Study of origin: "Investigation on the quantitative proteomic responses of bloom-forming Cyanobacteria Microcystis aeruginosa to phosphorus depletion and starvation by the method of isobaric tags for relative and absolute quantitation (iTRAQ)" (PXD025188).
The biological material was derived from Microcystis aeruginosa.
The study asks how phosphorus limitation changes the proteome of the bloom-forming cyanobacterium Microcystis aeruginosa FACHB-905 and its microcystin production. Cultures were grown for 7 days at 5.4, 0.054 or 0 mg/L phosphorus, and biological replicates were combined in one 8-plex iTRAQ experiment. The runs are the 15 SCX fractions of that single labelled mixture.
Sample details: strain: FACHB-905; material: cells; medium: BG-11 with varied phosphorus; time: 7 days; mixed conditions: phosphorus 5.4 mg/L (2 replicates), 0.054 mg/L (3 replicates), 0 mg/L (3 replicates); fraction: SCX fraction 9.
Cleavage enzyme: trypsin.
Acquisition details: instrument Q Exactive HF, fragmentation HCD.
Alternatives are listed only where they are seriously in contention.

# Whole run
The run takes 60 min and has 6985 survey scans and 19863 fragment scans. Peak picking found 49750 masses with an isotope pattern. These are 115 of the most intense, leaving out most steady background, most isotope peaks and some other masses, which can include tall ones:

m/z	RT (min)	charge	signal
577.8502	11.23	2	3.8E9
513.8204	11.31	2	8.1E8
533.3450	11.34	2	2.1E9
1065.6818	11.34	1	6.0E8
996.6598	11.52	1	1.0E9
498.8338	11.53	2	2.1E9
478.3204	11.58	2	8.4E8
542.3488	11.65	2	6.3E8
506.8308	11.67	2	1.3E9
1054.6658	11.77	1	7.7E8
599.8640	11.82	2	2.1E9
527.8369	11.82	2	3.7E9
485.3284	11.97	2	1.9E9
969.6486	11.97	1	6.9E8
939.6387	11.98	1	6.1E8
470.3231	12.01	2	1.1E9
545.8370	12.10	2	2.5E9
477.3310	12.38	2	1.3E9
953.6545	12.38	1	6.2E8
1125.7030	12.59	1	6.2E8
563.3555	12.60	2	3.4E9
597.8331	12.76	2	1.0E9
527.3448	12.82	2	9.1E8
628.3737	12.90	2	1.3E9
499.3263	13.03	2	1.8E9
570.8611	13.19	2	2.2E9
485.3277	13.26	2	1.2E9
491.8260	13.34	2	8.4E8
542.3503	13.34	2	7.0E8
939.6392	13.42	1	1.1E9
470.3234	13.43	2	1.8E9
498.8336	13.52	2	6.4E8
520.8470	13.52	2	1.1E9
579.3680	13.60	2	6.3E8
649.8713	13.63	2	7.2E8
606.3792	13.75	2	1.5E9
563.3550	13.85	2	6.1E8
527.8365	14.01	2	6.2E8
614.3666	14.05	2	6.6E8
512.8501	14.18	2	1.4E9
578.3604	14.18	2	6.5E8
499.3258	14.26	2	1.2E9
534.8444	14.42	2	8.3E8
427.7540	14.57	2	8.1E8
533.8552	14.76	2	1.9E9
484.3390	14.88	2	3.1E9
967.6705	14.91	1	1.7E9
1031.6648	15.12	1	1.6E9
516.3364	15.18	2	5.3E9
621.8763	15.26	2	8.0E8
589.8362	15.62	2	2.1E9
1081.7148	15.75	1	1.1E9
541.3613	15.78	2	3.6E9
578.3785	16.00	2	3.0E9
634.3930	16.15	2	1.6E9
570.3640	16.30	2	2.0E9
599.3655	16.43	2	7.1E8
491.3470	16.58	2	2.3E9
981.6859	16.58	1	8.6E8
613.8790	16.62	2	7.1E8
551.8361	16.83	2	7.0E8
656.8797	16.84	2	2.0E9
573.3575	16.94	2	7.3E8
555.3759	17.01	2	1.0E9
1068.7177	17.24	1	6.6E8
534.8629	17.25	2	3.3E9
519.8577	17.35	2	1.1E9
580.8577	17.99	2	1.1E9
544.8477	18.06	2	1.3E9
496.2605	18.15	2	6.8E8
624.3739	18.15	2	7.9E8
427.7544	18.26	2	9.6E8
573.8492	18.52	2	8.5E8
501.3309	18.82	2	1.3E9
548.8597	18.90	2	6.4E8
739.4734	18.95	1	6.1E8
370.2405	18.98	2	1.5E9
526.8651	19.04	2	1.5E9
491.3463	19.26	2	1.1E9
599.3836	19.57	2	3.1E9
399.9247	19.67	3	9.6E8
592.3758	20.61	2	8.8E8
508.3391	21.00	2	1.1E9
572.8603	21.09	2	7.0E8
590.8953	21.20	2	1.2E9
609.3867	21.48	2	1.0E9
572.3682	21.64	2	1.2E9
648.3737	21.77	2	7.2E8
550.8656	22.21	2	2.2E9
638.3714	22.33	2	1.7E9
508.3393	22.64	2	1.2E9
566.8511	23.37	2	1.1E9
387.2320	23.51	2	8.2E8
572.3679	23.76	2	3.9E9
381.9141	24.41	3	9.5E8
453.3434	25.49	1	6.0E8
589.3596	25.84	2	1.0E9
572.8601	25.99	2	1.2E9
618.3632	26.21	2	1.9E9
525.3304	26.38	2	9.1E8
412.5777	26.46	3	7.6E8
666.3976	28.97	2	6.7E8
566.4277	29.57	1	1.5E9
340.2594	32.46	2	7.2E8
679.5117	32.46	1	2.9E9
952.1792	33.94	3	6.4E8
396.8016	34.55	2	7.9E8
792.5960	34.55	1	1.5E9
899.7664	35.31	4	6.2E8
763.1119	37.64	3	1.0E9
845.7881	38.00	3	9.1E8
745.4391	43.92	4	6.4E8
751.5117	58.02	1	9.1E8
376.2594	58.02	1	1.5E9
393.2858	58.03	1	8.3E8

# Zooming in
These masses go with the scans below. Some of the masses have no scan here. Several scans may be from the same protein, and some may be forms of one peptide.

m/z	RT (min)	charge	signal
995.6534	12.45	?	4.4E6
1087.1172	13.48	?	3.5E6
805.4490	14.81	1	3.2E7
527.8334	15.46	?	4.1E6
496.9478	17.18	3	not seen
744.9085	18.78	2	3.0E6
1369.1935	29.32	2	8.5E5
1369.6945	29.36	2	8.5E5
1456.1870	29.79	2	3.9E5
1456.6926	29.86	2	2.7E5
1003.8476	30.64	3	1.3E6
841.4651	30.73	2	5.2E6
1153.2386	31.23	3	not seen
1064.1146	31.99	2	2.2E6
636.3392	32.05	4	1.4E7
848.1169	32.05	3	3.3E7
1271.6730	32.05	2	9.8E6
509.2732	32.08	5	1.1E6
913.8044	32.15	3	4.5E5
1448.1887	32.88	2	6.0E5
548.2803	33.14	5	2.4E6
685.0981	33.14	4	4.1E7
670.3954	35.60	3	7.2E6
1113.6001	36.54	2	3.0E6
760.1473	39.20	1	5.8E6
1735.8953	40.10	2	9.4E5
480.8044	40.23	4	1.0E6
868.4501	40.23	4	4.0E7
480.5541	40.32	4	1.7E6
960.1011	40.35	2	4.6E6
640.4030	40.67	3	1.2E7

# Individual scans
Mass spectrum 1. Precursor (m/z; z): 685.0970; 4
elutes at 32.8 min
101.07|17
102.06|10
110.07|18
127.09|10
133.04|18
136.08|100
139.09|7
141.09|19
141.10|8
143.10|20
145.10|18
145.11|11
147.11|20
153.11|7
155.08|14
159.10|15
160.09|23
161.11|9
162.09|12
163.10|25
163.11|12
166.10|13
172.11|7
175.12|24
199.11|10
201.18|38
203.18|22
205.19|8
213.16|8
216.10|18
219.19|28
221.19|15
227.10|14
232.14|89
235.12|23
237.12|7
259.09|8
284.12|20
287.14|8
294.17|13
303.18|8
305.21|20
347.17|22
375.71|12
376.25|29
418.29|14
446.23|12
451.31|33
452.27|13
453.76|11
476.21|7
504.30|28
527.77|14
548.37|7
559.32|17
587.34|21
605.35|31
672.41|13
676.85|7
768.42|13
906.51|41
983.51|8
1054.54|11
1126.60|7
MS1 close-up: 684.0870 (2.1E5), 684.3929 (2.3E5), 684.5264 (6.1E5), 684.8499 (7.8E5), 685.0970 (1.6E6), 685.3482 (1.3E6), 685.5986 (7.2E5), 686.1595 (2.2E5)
Ion assignments: 175.12 is y_1 +R, 232.14 is y_2 +G, 347.17 is y_3 +D, 446.23 is y_4 +V, 559.32 is y_5 +I, 672.41 is y_6 +L, 906.51 is y_8 +PH, 453.76 is y_8++, 1126.60 is y_10 +GY, 676.85 is y_12++ +PE, 376.25 is b_1 +[iTRAQ8plex]-A, 504.30 is b_2 +Q, 605.35 is b_3 +T, 768.42 is b_4 +Y, 983.51 is b_6 +SQ, 1054.54 is b_7 +A, 587.34 is b_3-H2O, 127.09 is internal GP-CO, 155.08 is internal GP, 199.11 is internal PE-CO, 213.16 is internal IV, 216.10 is internal SQ, 227.10 is internal PE, 235.12 is internal PH, 284.12 is internal GPE, 287.14 is internal SQA, 101.07 is imm. Q, 102.06 is imm. E, 110.07 is imm. H, 133.04 is imm. C(cam), 136.08 is imm. Y
Assignment: [iTRAQ8plex]-AQTYSQALC[Carbamidomethyl]GPEGYPHLIVDGR as its M+1 isotope [0.99]
From: Photosystem I reaction center subunit III (psaF, B0JUV3)

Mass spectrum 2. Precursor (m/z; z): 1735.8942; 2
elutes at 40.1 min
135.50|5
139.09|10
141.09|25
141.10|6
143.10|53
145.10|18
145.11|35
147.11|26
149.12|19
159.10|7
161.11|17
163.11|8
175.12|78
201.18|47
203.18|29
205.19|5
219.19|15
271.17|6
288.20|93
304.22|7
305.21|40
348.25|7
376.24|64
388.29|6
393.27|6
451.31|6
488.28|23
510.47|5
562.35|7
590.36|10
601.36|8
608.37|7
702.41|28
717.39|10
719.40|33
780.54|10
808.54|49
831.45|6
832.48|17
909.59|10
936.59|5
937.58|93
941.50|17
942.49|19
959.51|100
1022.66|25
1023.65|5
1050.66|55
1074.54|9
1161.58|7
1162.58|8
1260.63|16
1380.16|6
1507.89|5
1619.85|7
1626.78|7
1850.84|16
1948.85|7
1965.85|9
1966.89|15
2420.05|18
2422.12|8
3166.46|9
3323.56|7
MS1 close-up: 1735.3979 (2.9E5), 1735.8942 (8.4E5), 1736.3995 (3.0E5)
Ion assignments: 175.12 is y_1 +R, 288.20 is y_2 +L, 488.28 is y_4 +AE, 601.36 is y_5 +I, 702.41 is y_6 +T, 831.45 is y_7 +E, 959.51 is y_8 +Q, 1074.54 is y_9 +D, 1161.58 is y_10 +S, 1260.63 is y_11 +V, 1850.84 is y_16, 1965.85 is y_17 +D, 2420.05 is y_21, 376.24 is b_1 +[iTRAQ8plex]-A, 808.54 is b_2 +K[iTRAQ8plex], 937.58 is b_3 +E, 1050.66 is b_4 +L, 271.17 is y_2-NH3, 941.50 is y_8-H2O, 942.49 is y_8-NH3, 1948.85 is y_17-NH3, 348.25 is a_1, 780.54 is a_2, 909.59 is a_3, 562.35 is internal K[iTRAQ8plex]E, 1162.58 is y_10 isotope
Assignment: [iTRAQ8plex]-AK[iTRAQ8plex]ELPELDDDFAQEVSDQETIAELR as its M+1 isotope [0.95]
From: Trigger factor (tig, B0JL93)

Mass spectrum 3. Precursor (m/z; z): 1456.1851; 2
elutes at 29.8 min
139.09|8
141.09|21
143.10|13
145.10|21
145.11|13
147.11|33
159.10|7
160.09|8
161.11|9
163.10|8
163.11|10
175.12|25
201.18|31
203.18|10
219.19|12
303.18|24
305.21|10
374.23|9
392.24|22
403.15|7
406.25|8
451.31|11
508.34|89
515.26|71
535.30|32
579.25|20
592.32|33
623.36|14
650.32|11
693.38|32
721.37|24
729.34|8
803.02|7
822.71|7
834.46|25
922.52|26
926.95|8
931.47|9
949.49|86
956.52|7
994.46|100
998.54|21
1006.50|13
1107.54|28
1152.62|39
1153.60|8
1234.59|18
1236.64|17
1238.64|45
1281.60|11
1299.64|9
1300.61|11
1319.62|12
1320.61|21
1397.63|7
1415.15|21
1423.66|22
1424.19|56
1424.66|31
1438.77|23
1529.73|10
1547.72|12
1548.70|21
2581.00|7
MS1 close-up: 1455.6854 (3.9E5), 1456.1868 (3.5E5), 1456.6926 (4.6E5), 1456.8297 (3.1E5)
Ion assignments: 175.12 is y_1 +R, 303.18 is y_3 +AG, 579.25 is y_5 +M[Oxidation]E, 392.24 is b_1 +[iTRAQ8plex]-S, 592.32 is b_3 +AE, 693.38 is b_4 +T, 994.46 is b_7 +GED, 1107.54 is b_8 +I, 1319.62 is b_10 +PD, 1547.72 is b_12 +ID, 515.26 is y_5-CH4SO, 1529.73 is b_12-H2O, 403.15 is internal TGED, 305.21 is tag ion
Assignment: [iTRAQ8plex]-SAETGEDIPDIDGEDLRVDM[Oxidation]EAGR as its M+1 isotope [0.90]
From: Trigger factor (tig, B0JL93)

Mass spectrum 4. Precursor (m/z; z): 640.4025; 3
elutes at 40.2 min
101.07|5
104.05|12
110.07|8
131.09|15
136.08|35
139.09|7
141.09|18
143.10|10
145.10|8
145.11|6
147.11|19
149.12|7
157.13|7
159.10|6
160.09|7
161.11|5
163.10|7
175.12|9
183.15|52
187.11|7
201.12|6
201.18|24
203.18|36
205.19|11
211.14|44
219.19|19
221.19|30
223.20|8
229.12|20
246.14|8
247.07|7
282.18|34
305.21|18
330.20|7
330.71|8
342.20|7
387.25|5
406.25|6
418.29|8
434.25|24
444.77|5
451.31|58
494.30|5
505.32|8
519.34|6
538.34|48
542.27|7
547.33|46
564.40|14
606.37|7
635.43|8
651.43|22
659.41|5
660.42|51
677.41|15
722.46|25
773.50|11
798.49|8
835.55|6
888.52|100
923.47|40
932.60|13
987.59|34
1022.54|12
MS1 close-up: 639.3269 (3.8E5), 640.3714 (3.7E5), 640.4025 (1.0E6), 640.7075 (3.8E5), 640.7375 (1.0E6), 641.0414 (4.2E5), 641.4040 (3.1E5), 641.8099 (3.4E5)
Ion assignments: 451.31 is y_1 +K[iTRAQ8plex], 538.34 is y_2 +S, 651.43 is y_3 +L, 722.46 is y_4 +A, 835.55 is y_5 +L, 932.60 is y_6 +P, 434.25 is b_1 +[iTRAQ8plex]-E, 547.33 is b_2 +I, 660.42 is b_3 +I, 773.50 is b_4 +I, 888.52 is b_5 +D, 987.59 is b_6 +V, 406.25 is a_1, 519.34 is a_2, 282.18 is internal PLA, 305.21 is tag ion
Assignment: [iTRAQ8plex]-EIIIDVPLALSK[iTRAQ8plex] [0.99]
From: Photosystem I reaction center subunit III (psaF, B0JUV3)

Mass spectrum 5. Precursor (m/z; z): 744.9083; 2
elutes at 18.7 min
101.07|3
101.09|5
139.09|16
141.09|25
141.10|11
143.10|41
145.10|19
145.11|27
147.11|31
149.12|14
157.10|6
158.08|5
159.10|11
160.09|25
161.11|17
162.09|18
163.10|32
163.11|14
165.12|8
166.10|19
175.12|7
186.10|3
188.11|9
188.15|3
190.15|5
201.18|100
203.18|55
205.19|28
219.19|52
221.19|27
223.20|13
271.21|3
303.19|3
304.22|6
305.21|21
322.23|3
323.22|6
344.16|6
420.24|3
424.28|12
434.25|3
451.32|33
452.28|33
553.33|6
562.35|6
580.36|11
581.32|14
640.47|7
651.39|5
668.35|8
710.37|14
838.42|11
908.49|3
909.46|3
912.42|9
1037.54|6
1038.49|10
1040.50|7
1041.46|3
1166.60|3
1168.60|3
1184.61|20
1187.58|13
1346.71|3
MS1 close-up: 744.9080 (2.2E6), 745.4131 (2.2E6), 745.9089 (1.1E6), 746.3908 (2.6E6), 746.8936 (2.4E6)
Ion assignments: 451.32 is y_1 +K[iTRAQ8plex], 580.36 is y_2 +E, 651.39 is y_3 +A, 908.49 is y_5 +EQ, 1037.54 is y_6 +Q[Deamidated], 452.28 is b_1 +[iTRAQ8plex]-F, 581.32 is b_2 +Q[Deamidated], 710.37 is b_3 +E, 838.42 is b_4 +Q, 909.46 is b_5 +A, 1038.49 is b_6 +E, 562.35 is y_2-H2O, 424.28 is a_1, 553.33 is a_2, 101.07 is imm. Q, 305.21 is tag ion
Assignment: [iTRAQ8plex]-FQ[Deamidated]EQAEK[iTRAQ8plex] [0.99]
From: Trigger factor (tig, B0JL93)

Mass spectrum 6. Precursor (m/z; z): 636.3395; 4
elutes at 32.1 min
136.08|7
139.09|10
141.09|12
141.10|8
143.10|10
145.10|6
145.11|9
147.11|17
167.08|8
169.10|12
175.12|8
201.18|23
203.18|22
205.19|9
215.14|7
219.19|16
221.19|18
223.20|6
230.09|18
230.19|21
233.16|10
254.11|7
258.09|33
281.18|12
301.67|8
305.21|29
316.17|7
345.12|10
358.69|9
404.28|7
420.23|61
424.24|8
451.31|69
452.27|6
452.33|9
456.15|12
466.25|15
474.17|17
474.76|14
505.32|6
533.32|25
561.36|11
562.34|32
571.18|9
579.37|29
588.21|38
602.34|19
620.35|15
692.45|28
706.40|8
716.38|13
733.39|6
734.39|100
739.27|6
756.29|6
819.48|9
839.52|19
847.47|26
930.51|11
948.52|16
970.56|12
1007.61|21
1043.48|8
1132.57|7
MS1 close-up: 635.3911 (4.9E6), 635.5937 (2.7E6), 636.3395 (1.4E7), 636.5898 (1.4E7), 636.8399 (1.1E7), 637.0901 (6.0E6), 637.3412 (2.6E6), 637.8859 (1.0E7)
Ion assignments: 451.31 is y_1 +K[iTRAQ8plex], 579.37 is y_2 +Q, 692.45 is y_3 +L, 839.52 is y_4 +F, 1007.61 is y_6 +PA, 420.23 is b_1 +[iTRAQ8plex]-D, 533.32 is b_2 +L, 620.35 is b_3 +S, 734.39 is b_4 +N, 847.47 is b_5 +L, 948.52 is b_6 +T, 561.36 is y_2-H2O, 562.34 is y_2-NH3, 602.34 is b_3-H2O, 716.38 is b_4-H2O, 930.51 is b_6-H2O, 505.32 is a_2, 706.40 is a_4, 819.48 is a_5, 141.10 is internal PA-CO, 169.10 is internal PA, 215.14 is internal LT, 230.09 is internal PC[Carbamidomethyl]-CO, 258.09 is internal PC[Carbamidomethyl], 345.12 is internal PC[Carbamidomethyl]S, 588.21 is internal PC[Carbamidomethyl]SEN, 305.21 is tag ion
Assignment: [iTRAQ8plex]-DLSNLTPC[Carbamidomethyl]SENPAFLQK[iTRAQ8plex] [0.99]
From: Photosystem I reaction center subunit III (psaF, B0JUV3)

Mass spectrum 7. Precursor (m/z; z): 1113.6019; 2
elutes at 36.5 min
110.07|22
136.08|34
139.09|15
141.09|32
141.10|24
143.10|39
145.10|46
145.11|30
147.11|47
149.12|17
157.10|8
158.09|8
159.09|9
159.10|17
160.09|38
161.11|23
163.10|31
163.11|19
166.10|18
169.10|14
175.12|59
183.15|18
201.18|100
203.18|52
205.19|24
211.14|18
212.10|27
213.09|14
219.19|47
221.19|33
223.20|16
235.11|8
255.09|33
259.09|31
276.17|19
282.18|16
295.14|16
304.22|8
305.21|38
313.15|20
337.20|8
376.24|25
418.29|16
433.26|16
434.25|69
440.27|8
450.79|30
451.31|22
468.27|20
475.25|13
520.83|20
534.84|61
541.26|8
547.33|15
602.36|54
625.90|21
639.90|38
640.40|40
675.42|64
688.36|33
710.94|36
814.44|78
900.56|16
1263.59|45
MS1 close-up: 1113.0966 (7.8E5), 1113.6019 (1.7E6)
Ion assignments: 175.12 is y_1 +R, 602.36 is y_6, 814.44 is y_8 +PD, 434.25 is b_1 +[iTRAQ8plex]-E, 547.33 is b_2 +I, 158.09 is y_1-NH3, 136.08 is imm. Y
Assignment: [iTRAQ8plex]-EISTAYNVLDPDAGVSLR as its M+2 isotope [0.65]
From: thioredoxin-dependent peroxiredoxin (MAE_35830, B0JNH5), if the peptide is right

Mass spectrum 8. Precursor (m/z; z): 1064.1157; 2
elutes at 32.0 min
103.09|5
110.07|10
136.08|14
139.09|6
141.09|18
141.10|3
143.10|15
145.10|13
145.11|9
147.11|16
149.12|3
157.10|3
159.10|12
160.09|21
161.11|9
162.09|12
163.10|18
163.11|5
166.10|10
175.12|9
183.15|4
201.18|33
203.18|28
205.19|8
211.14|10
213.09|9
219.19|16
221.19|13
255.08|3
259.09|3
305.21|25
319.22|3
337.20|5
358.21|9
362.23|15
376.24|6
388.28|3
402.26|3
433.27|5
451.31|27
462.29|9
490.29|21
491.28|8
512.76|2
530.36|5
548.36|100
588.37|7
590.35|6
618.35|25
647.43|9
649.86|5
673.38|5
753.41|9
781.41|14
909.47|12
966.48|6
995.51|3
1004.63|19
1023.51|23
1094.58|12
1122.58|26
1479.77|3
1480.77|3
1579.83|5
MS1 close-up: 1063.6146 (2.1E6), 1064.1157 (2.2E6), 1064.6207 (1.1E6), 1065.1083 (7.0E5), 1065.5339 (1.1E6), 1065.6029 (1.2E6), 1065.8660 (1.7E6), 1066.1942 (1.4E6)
Ion assignments: 451.31 is y_1 +K[iTRAQ8plex], 548.36 is y_2 +P, 647.43 is y_3 +V, 1004.63 is y_6 +PLF, 362.23 is b_1 +[iTRAQ8plex]-G, 490.29 is b_2 +Q, 618.35 is b_3 +Q, 781.41 is b_4 +Y, 909.47 is b_5 +Q, 966.48 is b_6 +G, 1023.51 is b_7 +G, 1122.58 is b_8 +V, 1479.77 is b_11 +PLF, 530.36 is y_2-H2O, 462.29 is a_2, 590.35 is a_3, 753.41 is a_4, 995.51 is a_7, 1094.58 is a_8, 157.10 is internal GV, 183.15 is internal PL-CO, 211.14 is internal PL, 358.21 is internal PLF, 136.08 is imm. Y, 305.21 is tag ion, 1480.77 is b_11 isotope
Assignment: [iTRAQ8plex]-GQQYQGGVPLFVPK[iTRAQ8plex] as its M+1 isotope [0.99]
From: Tic22-like protein (MAE_38380, B0JPT6)

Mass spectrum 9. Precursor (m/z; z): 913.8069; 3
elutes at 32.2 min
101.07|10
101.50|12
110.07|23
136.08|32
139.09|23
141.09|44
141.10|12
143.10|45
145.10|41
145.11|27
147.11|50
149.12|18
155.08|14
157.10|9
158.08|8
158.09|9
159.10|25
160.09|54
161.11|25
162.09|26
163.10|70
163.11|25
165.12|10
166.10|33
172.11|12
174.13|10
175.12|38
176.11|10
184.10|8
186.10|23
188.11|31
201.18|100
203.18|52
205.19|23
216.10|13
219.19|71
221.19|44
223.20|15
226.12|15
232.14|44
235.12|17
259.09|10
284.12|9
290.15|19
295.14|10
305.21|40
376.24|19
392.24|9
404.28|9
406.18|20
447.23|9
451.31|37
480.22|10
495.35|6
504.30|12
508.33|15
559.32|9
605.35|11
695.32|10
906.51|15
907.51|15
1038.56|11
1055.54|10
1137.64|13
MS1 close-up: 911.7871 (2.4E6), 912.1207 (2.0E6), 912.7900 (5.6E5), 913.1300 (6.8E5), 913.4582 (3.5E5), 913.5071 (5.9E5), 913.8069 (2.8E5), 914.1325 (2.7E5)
Ion assignments: 175.12 is y_1 +R, 232.14 is y_2 +G, 559.32 is y_5 +IVD, 906.51 is y_8 +PHL, 376.24 is b_1 +[iTRAQ8plex]-A, 504.30 is b_2 +Q, 605.35 is b_3 +T, 158.09 is y_1-NH3, 101.07 is imm. Q, 110.07 is imm. H, 136.08 is imm. Y, 305.21 is tag ion, 907.51 is y_8 isotope
Assignment: [iTRAQ8plex]-AQTYSQALC[Carbamidomethyl]GPEGYPHLIVDGR as its M+3 isotope [0.45]
From: Photosystem I reaction center subunit III (psaF, B0JUV3), if the peptide is right

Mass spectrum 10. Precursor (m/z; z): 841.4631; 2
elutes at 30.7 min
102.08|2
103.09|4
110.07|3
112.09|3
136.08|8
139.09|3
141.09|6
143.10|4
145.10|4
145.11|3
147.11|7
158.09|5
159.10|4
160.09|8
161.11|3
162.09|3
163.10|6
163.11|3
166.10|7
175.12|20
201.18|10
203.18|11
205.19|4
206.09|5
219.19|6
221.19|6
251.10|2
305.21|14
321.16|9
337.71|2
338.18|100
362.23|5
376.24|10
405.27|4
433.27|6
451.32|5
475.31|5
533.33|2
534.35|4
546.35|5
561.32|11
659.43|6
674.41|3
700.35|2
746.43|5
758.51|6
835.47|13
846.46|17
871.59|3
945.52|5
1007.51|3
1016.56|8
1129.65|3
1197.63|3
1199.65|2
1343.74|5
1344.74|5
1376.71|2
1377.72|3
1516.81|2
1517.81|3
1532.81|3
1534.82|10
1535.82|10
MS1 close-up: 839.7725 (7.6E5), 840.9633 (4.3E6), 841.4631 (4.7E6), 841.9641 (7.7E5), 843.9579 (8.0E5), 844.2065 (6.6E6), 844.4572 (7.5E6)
Ion assignments: 175.12 is y_1 +R, 338.18 is y_2 +Y, 835.47 is y_7, 1007.51 is y_9 +GD, 362.23 is b_1 +[iTRAQ8plex]-G, 433.27 is b_2 +A, 561.32 is b_3 +Q, 674.41 is b_4 +L, 846.46 is b_6 +GD, 945.52 is b_7 +V, 1016.56 is b_8 +A, 1129.65 is b_9 +I, 1343.74 is b_11 +VD, 158.09 is y_1-NH3, 321.16 is y_2-NH3, 405.27 is a_2, 533.33 is a_3, 112.09 is imm. R-NH3, 136.08 is imm. Y, 1344.74 is b_11 isotope
Assignment: [iTRAQ8plex]-GAQLGDVAIVDYR as its M+1 isotope [0.99]
From: Trigger factor (tig, B0JL93)

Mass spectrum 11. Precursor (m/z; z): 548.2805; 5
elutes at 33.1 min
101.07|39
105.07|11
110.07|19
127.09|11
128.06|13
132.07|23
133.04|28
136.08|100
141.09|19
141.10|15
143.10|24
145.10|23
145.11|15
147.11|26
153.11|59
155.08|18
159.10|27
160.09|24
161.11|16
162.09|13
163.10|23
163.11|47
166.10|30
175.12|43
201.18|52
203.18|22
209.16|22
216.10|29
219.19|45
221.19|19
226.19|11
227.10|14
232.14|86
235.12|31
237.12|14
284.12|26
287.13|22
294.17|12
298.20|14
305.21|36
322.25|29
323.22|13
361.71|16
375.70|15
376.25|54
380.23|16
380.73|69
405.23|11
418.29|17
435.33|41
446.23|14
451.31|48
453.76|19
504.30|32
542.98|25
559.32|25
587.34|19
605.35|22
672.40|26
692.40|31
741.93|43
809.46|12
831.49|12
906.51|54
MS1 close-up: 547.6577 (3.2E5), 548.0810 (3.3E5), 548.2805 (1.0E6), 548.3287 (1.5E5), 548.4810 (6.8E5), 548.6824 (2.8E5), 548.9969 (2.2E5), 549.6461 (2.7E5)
Ion assignments: 175.12 is y_1 +R, 232.14 is y_2 +G, 446.23 is y_4 +VD, 559.32 is y_5 +I, 672.40 is y_6 +L, 809.46 is y_7 +H, 405.23 is y_7++, 906.51 is y_8 +P, 453.76 is y_8++, 376.25 is b_1 +[iTRAQ8plex]-A, 504.30 is b_2 +Q, 605.35 is b_3 +T, 587.34 is b_3-H2O, 284.12 is internal GPE, 287.13 is internal SQA, 101.07 is imm. Q, 110.07 is imm. H, 133.04 is imm. C(cam), 136.08 is imm. Y, 305.21 is tag ion
Assignment: [iTRAQ8plex]-AQTYSQALC[Carbamidomethyl]GPEGYPHLIVDGR as its M+1 isotope [0.90]
From: Photosystem I reaction center subunit III (psaF, B0JUV3)

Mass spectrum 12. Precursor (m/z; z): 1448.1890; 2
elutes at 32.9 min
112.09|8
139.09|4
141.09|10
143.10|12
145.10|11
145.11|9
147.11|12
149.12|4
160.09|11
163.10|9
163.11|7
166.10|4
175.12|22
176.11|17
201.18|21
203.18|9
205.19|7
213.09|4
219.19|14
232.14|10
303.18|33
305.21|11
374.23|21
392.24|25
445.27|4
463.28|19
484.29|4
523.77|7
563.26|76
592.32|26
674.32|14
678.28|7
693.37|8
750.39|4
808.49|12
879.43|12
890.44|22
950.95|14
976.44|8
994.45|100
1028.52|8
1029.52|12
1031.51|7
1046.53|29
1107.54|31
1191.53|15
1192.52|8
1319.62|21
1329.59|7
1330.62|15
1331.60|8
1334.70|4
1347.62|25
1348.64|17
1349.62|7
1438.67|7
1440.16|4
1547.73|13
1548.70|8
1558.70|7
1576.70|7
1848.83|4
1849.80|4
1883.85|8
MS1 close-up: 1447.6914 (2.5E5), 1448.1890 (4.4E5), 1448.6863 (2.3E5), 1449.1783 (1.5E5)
Ion assignments: 175.12 is y_1 +R, 232.14 is y_2 +G, 303.18 is y_3 +A, 563.26 is y_5 +ME, 678.28 is y_6 +D, 1046.53 is y_9 +LRV, 1347.62 is y_12 +GED, 674.32 is y_12++, 950.95 is y_17++, 392.24 is b_1 +[iTRAQ8plex]-S, 463.28 is b_2 +A, 592.32 is b_3 +E, 693.37 is b_4 +T, 750.39 is b_5 +G, 879.43 is b_6 +E, 994.45 is b_7 +D, 1107.54 is b_8 +I, 1319.62 is b_10 +PD, 1547.73 is b_12 +ID, 1848.83 is b_15 +GED, 1028.52 is y_9-H2O, 1029.52 is y_9-NH3, 1558.70 is y_14-NH3, 1883.85 is y_17-NH3, 445.27 is b_2-H2O, 976.44 is b_7-H2O, 1438.67 is precursor-H2O++, 213.09 is internal PD, 484.29 is internal DLRV, 112.09 is imm. R-NH3, 305.21 is tag ion
Assignment: [iTRAQ8plex]-SAETGEDIPDIDGEDLRVDMEAGR as its M+1 isotope [0.99]
From: Trigger factor (tig, B0JL93)

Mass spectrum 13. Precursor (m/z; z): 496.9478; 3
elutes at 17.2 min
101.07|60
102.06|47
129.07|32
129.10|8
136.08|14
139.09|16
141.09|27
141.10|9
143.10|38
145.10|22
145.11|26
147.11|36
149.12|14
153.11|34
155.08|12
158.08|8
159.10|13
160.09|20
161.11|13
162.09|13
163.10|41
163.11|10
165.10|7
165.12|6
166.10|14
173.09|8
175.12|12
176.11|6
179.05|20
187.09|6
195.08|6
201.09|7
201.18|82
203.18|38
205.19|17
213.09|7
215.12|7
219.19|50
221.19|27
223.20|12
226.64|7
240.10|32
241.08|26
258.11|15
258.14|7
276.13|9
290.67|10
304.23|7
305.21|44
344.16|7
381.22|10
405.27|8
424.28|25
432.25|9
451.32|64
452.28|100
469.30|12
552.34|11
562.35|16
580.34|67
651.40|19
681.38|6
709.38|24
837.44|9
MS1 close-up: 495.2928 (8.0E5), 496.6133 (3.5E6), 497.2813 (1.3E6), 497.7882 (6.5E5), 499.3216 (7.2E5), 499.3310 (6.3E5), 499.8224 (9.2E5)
Ion assignments: 451.32 is y_1 +K[iTRAQ8plex], 651.40 is y_3 +AE, 452.28 is b_1 +[iTRAQ8plex]-F, 580.34 is b_2 +Q, 709.38 is b_3 +E, 837.44 is b_4 +Q, 562.35 is y_2-H2O, 381.22 is y_4-H2O++, 424.28 is a_1, 552.34 is a_2, 681.38 is a_3, 101.07 is imm. Q, 102.06 is imm. E, 305.21 is tag ion
Assignment: [iTRAQ8plex]-FQEQAEK[iTRAQ8plex] as its M+1 isotope [0.95]
From: Trigger factor (tig, B0JL93)

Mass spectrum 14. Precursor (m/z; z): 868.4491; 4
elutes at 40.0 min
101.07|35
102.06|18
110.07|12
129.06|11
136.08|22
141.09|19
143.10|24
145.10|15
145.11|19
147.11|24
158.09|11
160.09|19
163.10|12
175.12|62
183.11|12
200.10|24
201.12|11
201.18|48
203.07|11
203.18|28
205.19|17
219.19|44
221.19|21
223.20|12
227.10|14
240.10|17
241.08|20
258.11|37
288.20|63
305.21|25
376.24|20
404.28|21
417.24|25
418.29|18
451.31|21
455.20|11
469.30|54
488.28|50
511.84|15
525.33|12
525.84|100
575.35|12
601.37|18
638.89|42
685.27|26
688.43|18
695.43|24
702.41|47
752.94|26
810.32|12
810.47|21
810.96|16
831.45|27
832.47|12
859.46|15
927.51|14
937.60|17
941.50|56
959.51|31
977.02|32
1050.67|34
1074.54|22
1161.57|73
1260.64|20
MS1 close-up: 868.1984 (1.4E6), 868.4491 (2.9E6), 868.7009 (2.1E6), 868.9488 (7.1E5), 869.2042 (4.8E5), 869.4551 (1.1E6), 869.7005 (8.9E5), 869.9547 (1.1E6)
Ion assignments: 175.12 is y_1 +R, 288.20 is y_2 +L, 417.24 is y_3 +E, 488.28 is y_4 +A, 601.37 is y_5 +I, 702.41 is y_6 +T, 831.45 is y_7 +E, 959.51 is y_8 +Q, 1074.54 is y_9 +D, 1161.57 is y_10 +S, 1260.64 is y_11 +V, 376.24 is b_1 +[iTRAQ8plex]-A, 937.60 is b_3 +K[iTRAQ8plex]E, 469.30 is b_3++, 1050.67 is b_4 +L, 525.84 is b_4++, 638.89 is b_6++ +PE, 695.43 is b_7++ +L, 752.94 is b_8++ +D, 810.47 is b_9++ +D, 941.50 is b_11++ +DF, 977.02 is b_12++ +A, 158.09 is y_1-NH3, 859.46 is b_10-NH3++, 200.10 is internal AQ, 203.07 is internal SD, 227.10 is internal PE, 240.10 is internal QE-H2O, 258.11 is internal QE, 685.27 is internal PELDDD, 101.07 is imm. Q, 102.06 is imm. E, 305.21 is tag ion
Assignment: [iTRAQ8plex]-AK[iTRAQ8plex]ELPELDDDFAQEVSDQETIAELR as its M+1 isotope [0.95]
From: Trigger factor (tig, B0JL93)

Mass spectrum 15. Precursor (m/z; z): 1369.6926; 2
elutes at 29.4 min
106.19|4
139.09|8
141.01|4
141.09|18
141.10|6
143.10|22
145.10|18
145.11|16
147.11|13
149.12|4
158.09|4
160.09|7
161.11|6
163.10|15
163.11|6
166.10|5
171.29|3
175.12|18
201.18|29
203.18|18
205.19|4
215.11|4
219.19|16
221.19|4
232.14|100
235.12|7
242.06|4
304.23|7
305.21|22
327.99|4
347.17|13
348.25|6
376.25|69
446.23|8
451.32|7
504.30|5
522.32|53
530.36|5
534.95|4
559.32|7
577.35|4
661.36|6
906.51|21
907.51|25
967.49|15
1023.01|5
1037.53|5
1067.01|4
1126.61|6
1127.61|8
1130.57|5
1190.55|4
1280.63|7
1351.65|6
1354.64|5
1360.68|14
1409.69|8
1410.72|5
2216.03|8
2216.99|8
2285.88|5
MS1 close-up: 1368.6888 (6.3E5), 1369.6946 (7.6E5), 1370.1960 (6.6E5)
Ion assignments: 175.12 is y_1 +R, 232.14 is y_2 +G, 347.17 is y_3 +D, 446.23 is y_4 +V, 559.32 is y_5 +I, 906.51 is y_8 +PHL, 1126.61 is y_10 +GY, 1409.69 is y_13 +GPE, 376.25 is b_1 +[iTRAQ8plex]-A, 504.30 is b_2 +Q, 158.09 is y_1-NH3, 215.11 is y_2-NH3, 2216.03 is y_20-NH3, 1037.53 is b_7-NH3, 577.35 is a_3, 305.21 is tag ion, 907.51 is y_8 isotope, 1127.61 is y_10 isotope
Assignment: [iTRAQ8plex]-AQTYSQALC[Carbamidomethyl]GPEGYPHLIVDGR as its M+2 isotope [0.85]
From: Photosystem I reaction center subunit III (psaF, B0JUV3)

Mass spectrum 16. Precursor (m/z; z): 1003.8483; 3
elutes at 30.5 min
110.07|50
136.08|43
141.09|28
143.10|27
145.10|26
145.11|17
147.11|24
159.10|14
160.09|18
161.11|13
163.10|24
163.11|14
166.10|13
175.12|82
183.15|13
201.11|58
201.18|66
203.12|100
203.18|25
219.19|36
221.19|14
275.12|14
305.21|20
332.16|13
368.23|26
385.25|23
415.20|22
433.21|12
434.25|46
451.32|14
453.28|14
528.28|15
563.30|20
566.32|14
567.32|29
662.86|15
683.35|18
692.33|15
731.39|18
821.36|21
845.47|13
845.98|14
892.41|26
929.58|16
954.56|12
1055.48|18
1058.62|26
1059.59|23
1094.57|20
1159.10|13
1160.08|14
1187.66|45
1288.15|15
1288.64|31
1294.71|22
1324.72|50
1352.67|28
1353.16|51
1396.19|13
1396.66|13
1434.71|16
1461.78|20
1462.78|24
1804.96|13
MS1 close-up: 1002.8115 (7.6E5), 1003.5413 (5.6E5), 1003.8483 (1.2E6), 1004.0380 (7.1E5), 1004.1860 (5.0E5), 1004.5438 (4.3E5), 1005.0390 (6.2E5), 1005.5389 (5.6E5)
Ion assignments: 175.12 is y_1 +R, 385.25 is y_3 +PL, 954.56 is y_9, 1294.71 is y_12 +PEN, 845.47 is y_16++, 1094.57 is y_20++, 1159.10 is y_21++ +E, 1288.15 is y_23++ +EE, 434.25 is b_1 +[iTRAQ8plex]-E, 563.30 is b_2 +E, 692.33 is b_3 +E, 821.36 is b_4 +E, 892.41 is b_5 +A, 1055.48 is b_6 +Y, 368.23 is y_3-NH3, 1352.67 is b_22-NH3++, 433.21 is internal YTPA, 136.08 is imm. Y, 305.21 is tag ion, 845.98 is y_16++ isotope, 1288.64 is y_23++ isotope, 1353.16 is b_22-NH3++ isotope
Assignment: [iTRAQ8plex]-EEEEAYYTPAARPENQLGTGIPLR as its M+1 isotope [0.75]
From: PRC-barrel domain-containing protein (MAE_59630, B0JJ77), if the peptide is right

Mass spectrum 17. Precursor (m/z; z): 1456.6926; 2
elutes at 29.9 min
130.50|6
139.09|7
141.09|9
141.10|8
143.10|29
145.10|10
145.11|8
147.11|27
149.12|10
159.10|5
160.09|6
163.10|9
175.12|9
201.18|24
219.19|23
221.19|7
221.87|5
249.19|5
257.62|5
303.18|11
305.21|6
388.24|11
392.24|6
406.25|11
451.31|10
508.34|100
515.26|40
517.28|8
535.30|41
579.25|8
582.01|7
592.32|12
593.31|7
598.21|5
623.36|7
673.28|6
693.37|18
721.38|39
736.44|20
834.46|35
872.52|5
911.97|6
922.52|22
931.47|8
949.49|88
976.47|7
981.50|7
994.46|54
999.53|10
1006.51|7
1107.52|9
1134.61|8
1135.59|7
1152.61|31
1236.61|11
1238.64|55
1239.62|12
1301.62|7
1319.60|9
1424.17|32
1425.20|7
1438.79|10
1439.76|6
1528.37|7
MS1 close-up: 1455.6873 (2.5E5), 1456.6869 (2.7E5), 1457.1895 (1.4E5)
Ion assignments: 175.12 is y_1 +R, 303.18 is y_3 +AG, 579.25 is y_5 +M[Oxidation]E, 392.24 is b_1 +[iTRAQ8plex]-S, 592.32 is b_3 +AE, 693.37 is b_4 +T, 994.46 is b_7 +GED, 1107.52 is b_8 +I, 1319.60 is b_10 +PD, 515.26 is y_5-CH4SO, 976.47 is b_7-H2O, 1301.62 is b_10-H2O
Assignment: [iTRAQ8plex]-SAETGEDIPDIDGEDLRVDM[Oxidation]EAGR as its M+2 isotope [0.55]
From: Trigger factor (tig, B0JL93), if the peptide is right

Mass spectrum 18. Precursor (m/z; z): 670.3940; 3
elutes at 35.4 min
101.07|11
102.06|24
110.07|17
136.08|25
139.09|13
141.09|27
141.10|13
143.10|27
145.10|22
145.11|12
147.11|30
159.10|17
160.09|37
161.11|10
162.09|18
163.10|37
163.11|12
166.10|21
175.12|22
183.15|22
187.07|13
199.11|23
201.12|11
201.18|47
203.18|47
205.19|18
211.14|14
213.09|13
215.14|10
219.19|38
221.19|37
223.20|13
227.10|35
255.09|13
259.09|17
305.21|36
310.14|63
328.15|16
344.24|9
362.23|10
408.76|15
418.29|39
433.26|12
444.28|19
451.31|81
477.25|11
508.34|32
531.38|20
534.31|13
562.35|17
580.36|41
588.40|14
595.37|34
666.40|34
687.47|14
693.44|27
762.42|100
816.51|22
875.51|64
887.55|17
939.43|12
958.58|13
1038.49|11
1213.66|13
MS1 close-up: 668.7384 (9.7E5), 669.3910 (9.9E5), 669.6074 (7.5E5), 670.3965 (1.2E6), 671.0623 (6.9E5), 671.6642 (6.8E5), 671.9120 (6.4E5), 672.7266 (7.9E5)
Ion assignments: 451.31 is y_1 +K[iTRAQ8plex], 580.36 is y_2 +E, 693.44 is y_3 +I, 362.23 is b_1 +[iTRAQ8plex]-G, 433.26 is b_2 +A, 534.31 is b_3 +T, 762.42 is b_5 +LD, 875.51 is b_6 +L, 562.35 is y_2-H2O, 310.14 is internal PET-H2O, 328.15 is internal PET, 102.06 is imm. E, 305.21 is tag ion
Assignment: [iTRAQ8plex]-GATLDLPETLIEK[iTRAQ8plex] as its M+1 isotope [0.99]
From: Trigger factor (tig, B0JL93)

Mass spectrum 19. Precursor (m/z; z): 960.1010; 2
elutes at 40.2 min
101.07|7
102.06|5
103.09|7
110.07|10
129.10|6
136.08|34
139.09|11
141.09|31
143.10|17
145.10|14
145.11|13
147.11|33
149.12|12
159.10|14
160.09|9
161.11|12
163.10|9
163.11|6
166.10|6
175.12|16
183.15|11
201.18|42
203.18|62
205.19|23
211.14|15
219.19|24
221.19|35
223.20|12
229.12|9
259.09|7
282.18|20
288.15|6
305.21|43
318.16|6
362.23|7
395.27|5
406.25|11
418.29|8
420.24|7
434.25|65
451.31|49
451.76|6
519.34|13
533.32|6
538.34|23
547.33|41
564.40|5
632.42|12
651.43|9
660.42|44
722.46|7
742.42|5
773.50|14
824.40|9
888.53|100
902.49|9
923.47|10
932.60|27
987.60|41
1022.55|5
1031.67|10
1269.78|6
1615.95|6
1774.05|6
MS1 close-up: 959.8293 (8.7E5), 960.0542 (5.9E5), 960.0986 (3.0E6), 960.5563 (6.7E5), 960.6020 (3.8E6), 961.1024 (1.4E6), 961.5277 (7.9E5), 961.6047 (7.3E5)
The same neutral mass as scan 4, at another charge and at about the same time. Recurring here: scan 4's b_4, b_5, b_6, y_1, y_2, y_3, y_4 and y_6.
Ion assignments: 451.31 is y_1 +K[iTRAQ8plex], 538.34 is y_2 +S, 651.43 is y_3 +L, 722.46 is y_4 +A, 932.60 is y_6 +PL, 1031.67 is y_7 +V, 434.25 is b_1 +[iTRAQ8plex]-E, 547.33 is b_2 +I, 660.42 is b_3 +I, 773.50 is b_4 +I, 888.53 is b_5 +D, 987.60 is b_6 +V, 406.25 is a_1, 519.34 is a_2, 632.42 is a_3, 183.15 is internal PL-CO, 211.14 is internal PL, 229.12 is internal ID, 282.18 is internal PLA, 102.06 is imm. E
Assignment: [iTRAQ8plex]-EIIIDVPLALSK[iTRAQ8plex] [0.99]
From: Photosystem I reaction center subunit III (psaF, B0JUV3)

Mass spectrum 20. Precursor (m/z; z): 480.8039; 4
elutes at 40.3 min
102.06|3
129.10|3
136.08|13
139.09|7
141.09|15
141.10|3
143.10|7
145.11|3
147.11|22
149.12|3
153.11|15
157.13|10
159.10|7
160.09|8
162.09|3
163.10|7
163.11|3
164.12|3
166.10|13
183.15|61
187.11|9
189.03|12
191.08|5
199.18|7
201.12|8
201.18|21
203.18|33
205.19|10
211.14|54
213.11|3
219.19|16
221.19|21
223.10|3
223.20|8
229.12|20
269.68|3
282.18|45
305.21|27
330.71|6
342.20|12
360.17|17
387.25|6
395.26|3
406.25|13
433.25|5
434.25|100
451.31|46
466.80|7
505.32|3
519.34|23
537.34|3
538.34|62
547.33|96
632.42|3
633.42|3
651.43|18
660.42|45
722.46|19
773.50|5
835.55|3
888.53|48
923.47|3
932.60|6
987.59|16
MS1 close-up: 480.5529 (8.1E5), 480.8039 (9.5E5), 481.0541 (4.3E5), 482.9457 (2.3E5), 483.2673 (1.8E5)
Ion assignments: 451.31 is y_1 +K[iTRAQ8plex], 538.34 is y_2 +S, 269.68 is y_2++, 651.43 is y_3 +L, 722.46 is y_4 +A, 835.55 is y_5 +L, 932.60 is y_6 +P, 466.80 is y_6++, 434.25 is b_1 +[iTRAQ8plex]-E, 547.33 is b_2 +I, 660.42 is b_3 +I, 773.50 is b_4 +I, 888.53 is b_5 +D, 987.59 is b_6 +V, 633.42 is y_3-H2O, 406.25 is a_1, 519.34 is a_2, 632.42 is a_3, 183.15 is internal PL-CO, 201.12 is internal LS, 211.14 is internal PL, 229.12 is internal ID, 282.18 is internal PLA, 342.20 is internal IID, 395.26 is internal PLAL, 102.06 is imm. E, 305.21 is tag ion
Assignment: [iTRAQ8plex]-EIIIDVPLALSK[iTRAQ8plex] as its M+1 isotope [0.99]
From: Photosystem I reaction center subunit III (psaF, B0JUV3)

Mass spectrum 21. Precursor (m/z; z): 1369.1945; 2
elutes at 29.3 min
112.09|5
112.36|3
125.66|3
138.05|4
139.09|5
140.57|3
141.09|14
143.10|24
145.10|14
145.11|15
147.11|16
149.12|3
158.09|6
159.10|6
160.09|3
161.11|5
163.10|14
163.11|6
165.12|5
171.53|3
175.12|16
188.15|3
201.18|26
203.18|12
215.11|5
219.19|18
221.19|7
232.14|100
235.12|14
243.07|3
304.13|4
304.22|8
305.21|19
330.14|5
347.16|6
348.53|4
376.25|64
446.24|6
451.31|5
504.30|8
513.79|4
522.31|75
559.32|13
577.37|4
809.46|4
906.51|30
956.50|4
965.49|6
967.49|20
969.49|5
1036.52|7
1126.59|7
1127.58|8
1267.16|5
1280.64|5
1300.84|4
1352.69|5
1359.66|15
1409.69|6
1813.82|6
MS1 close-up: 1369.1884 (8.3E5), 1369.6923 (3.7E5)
Ion assignments: 175.12 is y_1 +R, 232.14 is y_2 +G, 347.16 is y_3 +D, 446.24 is y_4 +V, 559.32 is y_5 +I, 809.46 is y_7 +HL, 906.51 is y_8 +P, 1126.59 is y_10 +GY, 1352.69 is y_12 +PE, 1409.69 is y_13 +G, 376.25 is b_1 +[iTRAQ8plex]-A, 504.30 is b_2 +Q, 158.09 is y_1-NH3, 215.11 is y_2-NH3, 330.14 is y_3-NH3, 965.49 is b_6-H2O, 1036.52 is b_7-H2O, 1813.82 is b_14-NH3, 577.37 is a_3, 1359.66 is precursor-H2O++, 235.12 is internal PH, 112.09 is imm. R-NH3, 305.21 is tag ion, 1127.58 is y_10 isotope
Assignment: [iTRAQ8plex]-AQTYSQALC[Carbamidomethyl]GPEGYPHLIVDGR as its M+1 isotope [0.99]
From: Photosystem I reaction center subunit III (psaF, B0JUV3)

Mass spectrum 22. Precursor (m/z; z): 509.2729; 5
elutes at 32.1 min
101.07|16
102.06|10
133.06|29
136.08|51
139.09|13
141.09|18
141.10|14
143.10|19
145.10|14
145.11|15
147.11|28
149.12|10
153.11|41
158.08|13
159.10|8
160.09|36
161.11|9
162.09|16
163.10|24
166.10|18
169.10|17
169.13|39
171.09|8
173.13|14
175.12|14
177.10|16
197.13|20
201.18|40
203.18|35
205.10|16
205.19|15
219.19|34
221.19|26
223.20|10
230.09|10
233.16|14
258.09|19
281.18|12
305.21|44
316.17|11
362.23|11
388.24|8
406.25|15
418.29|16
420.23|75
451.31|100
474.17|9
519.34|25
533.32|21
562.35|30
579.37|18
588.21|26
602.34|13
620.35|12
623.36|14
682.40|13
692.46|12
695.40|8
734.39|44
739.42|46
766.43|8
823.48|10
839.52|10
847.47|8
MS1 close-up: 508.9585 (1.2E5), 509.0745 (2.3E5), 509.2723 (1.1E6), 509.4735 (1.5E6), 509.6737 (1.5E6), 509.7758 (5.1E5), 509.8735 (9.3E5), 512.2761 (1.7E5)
The same neutral mass as scan 6, at another charge and at about the same time. Shared peaks include scan 6's b_2, b_3, b_4, b_5, y_1, y_2, y_3 and y_4.
Ion assignments: 451.31 is y_1 +K[iTRAQ8plex], 579.37 is y_2 +Q, 692.46 is y_3 +L, 839.52 is y_4 +F, 420.23 is b_1 +[iTRAQ8plex]-D, 533.32 is b_2 +L, 620.35 is b_3 +S, 734.39 is b_4 +N, 847.47 is b_5 +L, 562.35 is y_2-NH3, 602.34 is b_3-H2O, 588.21 is internal PC[Carbamidomethyl]SEN, 101.07 is imm. Q, 102.06 is imm. E, 305.21 is tag ion
Assignment: [iTRAQ8plex]-DLSNLTPC[Carbamidomethyl]SENPAFLQK[iTRAQ8plex] [0.99]
From: Photosystem I reaction center subunit III (psaF, B0JUV3)

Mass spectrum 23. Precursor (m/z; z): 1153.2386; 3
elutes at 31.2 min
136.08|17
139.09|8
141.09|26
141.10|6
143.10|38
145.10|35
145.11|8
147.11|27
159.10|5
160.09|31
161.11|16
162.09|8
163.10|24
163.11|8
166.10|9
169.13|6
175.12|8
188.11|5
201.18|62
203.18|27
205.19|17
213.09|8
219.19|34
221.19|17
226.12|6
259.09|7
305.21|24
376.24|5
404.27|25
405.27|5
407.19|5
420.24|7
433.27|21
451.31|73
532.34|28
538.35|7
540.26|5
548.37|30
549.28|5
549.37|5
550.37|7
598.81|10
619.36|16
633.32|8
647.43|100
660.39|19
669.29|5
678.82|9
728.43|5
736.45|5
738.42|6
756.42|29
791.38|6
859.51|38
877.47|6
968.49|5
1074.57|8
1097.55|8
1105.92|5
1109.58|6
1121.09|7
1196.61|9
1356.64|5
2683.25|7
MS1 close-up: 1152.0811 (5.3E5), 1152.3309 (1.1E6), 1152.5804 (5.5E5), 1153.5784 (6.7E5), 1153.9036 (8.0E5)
Ion assignments: 451.31 is y_1 +K[iTRAQ8plex], 647.43 is y_3 +PV, 859.51 is y_5 +PD, 404.27 is b_1 +[iTRAQ8plex]-V, 532.34 is b_2 +Q, 619.36 is b_3 +S, 756.42 is b_4 +H, 1097.55 is b_7 +PDE, 549.28 is b_7++, 1196.61 is b_8 +V, 598.81 is b_8++, 1356.64 is b_9 +C[Carbamidomethyl], 678.82 is b_9++, 791.38 is b_12++ +PAG, 738.42 is b_4-H2O, 728.43 is a_4, 226.12 is internal PAG, 669.29 is internal PAGWQE
Assignment: [iTRAQ8plex]-VQSHPDEVC[Carbamidomethyl]PAGWQEGDATMVPDPVK[iTRAQ8plex] [0.90]
From: thioredoxin-dependent peroxiredoxin (MAE_35830, B0JNH5)

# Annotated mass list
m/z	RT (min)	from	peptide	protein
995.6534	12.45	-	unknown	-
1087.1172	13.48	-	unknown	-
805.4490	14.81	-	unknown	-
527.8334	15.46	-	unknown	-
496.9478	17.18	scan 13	[iTRAQ8plex]-FQEQAEK[iTRAQ8plex] as its M+1 isotope	tig
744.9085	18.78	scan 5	[iTRAQ8plex]-FQ[Deamidated]EQAEK[iTRAQ8plex]	tig
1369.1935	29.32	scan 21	[iTRAQ8plex]-AQTYSQALC[Carbamidomethyl]GPEGYPHLIVDGR as its M+1 isotope	psaF
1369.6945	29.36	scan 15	[iTRAQ8plex]-AQTYSQALC[Carbamidomethyl]GPEGYPHLIVDGR as its M+2 isotope	psaF
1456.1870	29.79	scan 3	[iTRAQ8plex]-SAETGEDIPDIDGEDLRVDM[Oxidation]EAGR as its M+1 isotope	tig
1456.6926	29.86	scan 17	[iTRAQ8plex]-SAETGEDIPDIDGEDLRVDM[Oxidation]EAGR as its M+2 isotope (uncertain)	tig, if the peptide is right
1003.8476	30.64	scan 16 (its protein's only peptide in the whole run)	[iTRAQ8plex]-EEEEAYYTPAARPENQLGTGIPLR as its M+1 isotope (uncertain)	PRC-barrel domain-containing protein (B0JJ77), if the peptide is right (rests on one peptide)
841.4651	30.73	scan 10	[iTRAQ8plex]-GAQLGDVAIVDYR as its M+1 isotope	tig
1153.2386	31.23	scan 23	[iTRAQ8plex]-VQSHPDEVC[Carbamidomethyl]PAGWQEGDATMVPDPVK[iTRAQ8plex]	thioredoxin-dependent peroxiredoxin (B0JNH5)
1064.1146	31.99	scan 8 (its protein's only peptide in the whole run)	[iTRAQ8plex]-GQQYQGGVPLFVPK[iTRAQ8plex] as its M+1 isotope	Tic22-like protein (B0JPT6) (rests on one peptide)
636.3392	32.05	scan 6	[iTRAQ8plex]-DLSNLTPC[Carbamidomethyl]SENPAFLQK[iTRAQ8plex]	psaF
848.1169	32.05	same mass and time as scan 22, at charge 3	[iTRAQ8plex]-DLSNLTPC[Carbamidomethyl]SENPAFLQK[iTRAQ8plex]	psaF
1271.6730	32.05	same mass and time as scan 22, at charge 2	[iTRAQ8plex]-DLSNLTPC[Carbamidomethyl]SENPAFLQK[iTRAQ8plex]	psaF
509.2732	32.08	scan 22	[iTRAQ8plex]-DLSNLTPC[Carbamidomethyl]SENPAFLQK[iTRAQ8plex]	psaF
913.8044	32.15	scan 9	[iTRAQ8plex]-AQTYSQALC[Carbamidomethyl]GPEGYPHLIVDGR as its M+3 isotope (only a guess)	psaF, if the peptide is right
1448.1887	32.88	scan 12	[iTRAQ8plex]-SAETGEDIPDIDGEDLRVDMEAGR as its M+1 isotope	tig
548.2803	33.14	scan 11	[iTRAQ8plex]-AQTYSQALC[Carbamidomethyl]GPEGYPHLIVDGR as its M+1 isotope	psaF
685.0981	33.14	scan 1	[iTRAQ8plex]-AQTYSQALC[Carbamidomethyl]GPEGYPHLIVDGR as its M+1 isotope	psaF
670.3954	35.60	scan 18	[iTRAQ8plex]-GATLDLPETLIEK[iTRAQ8plex] as its M+1 isotope	tig
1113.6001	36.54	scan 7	[iTRAQ8plex]-EISTAYNVLDPDAGVSLR as its M+2 isotope (uncertain)	thioredoxin-dependent peroxiredoxin (B0JNH5), if the peptide is right
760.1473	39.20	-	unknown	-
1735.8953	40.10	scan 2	[iTRAQ8plex]-AK[iTRAQ8plex]ELPELDDDFAQEVSDQETIAELR as its M+1 isotope	tig
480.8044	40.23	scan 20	[iTRAQ8plex]-EIIIDVPLALSK[iTRAQ8plex] as its M+1 isotope	psaF
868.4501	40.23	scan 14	[iTRAQ8plex]-AK[iTRAQ8plex]ELPELDDDFAQEVSDQETIAELR as its M+1 isotope	tig
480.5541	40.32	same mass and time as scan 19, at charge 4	[iTRAQ8plex]-EIIIDVPLALSK[iTRAQ8plex]	psaF
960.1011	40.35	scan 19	[iTRAQ8plex]-EIIIDVPLALSK[iTRAQ8plex]	psaF
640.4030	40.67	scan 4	[iTRAQ8plex]-EIIIDVPLALSK[iTRAQ8plex]	psaF

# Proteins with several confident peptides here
- Scans 1, 4, 6, 11, 15, 19, 20, 21 and 22: 3 peptides of Photosystem I reaction center subunit III (psaF, B0JUV3). These scans cover residues 24-40, 58-79 and 121-132 of its 164 residues. Scan 9 may belong here too.
- Scans 2, 3, 5, 10, 12, 13, 14 and 18: 5 peptides of Trigger factor (tig, B0JL93). These scans cover residues 165-177, 180-203, 252-276, 283-289 and 306-318 of its 464 residues. Scan 17 may belong here too.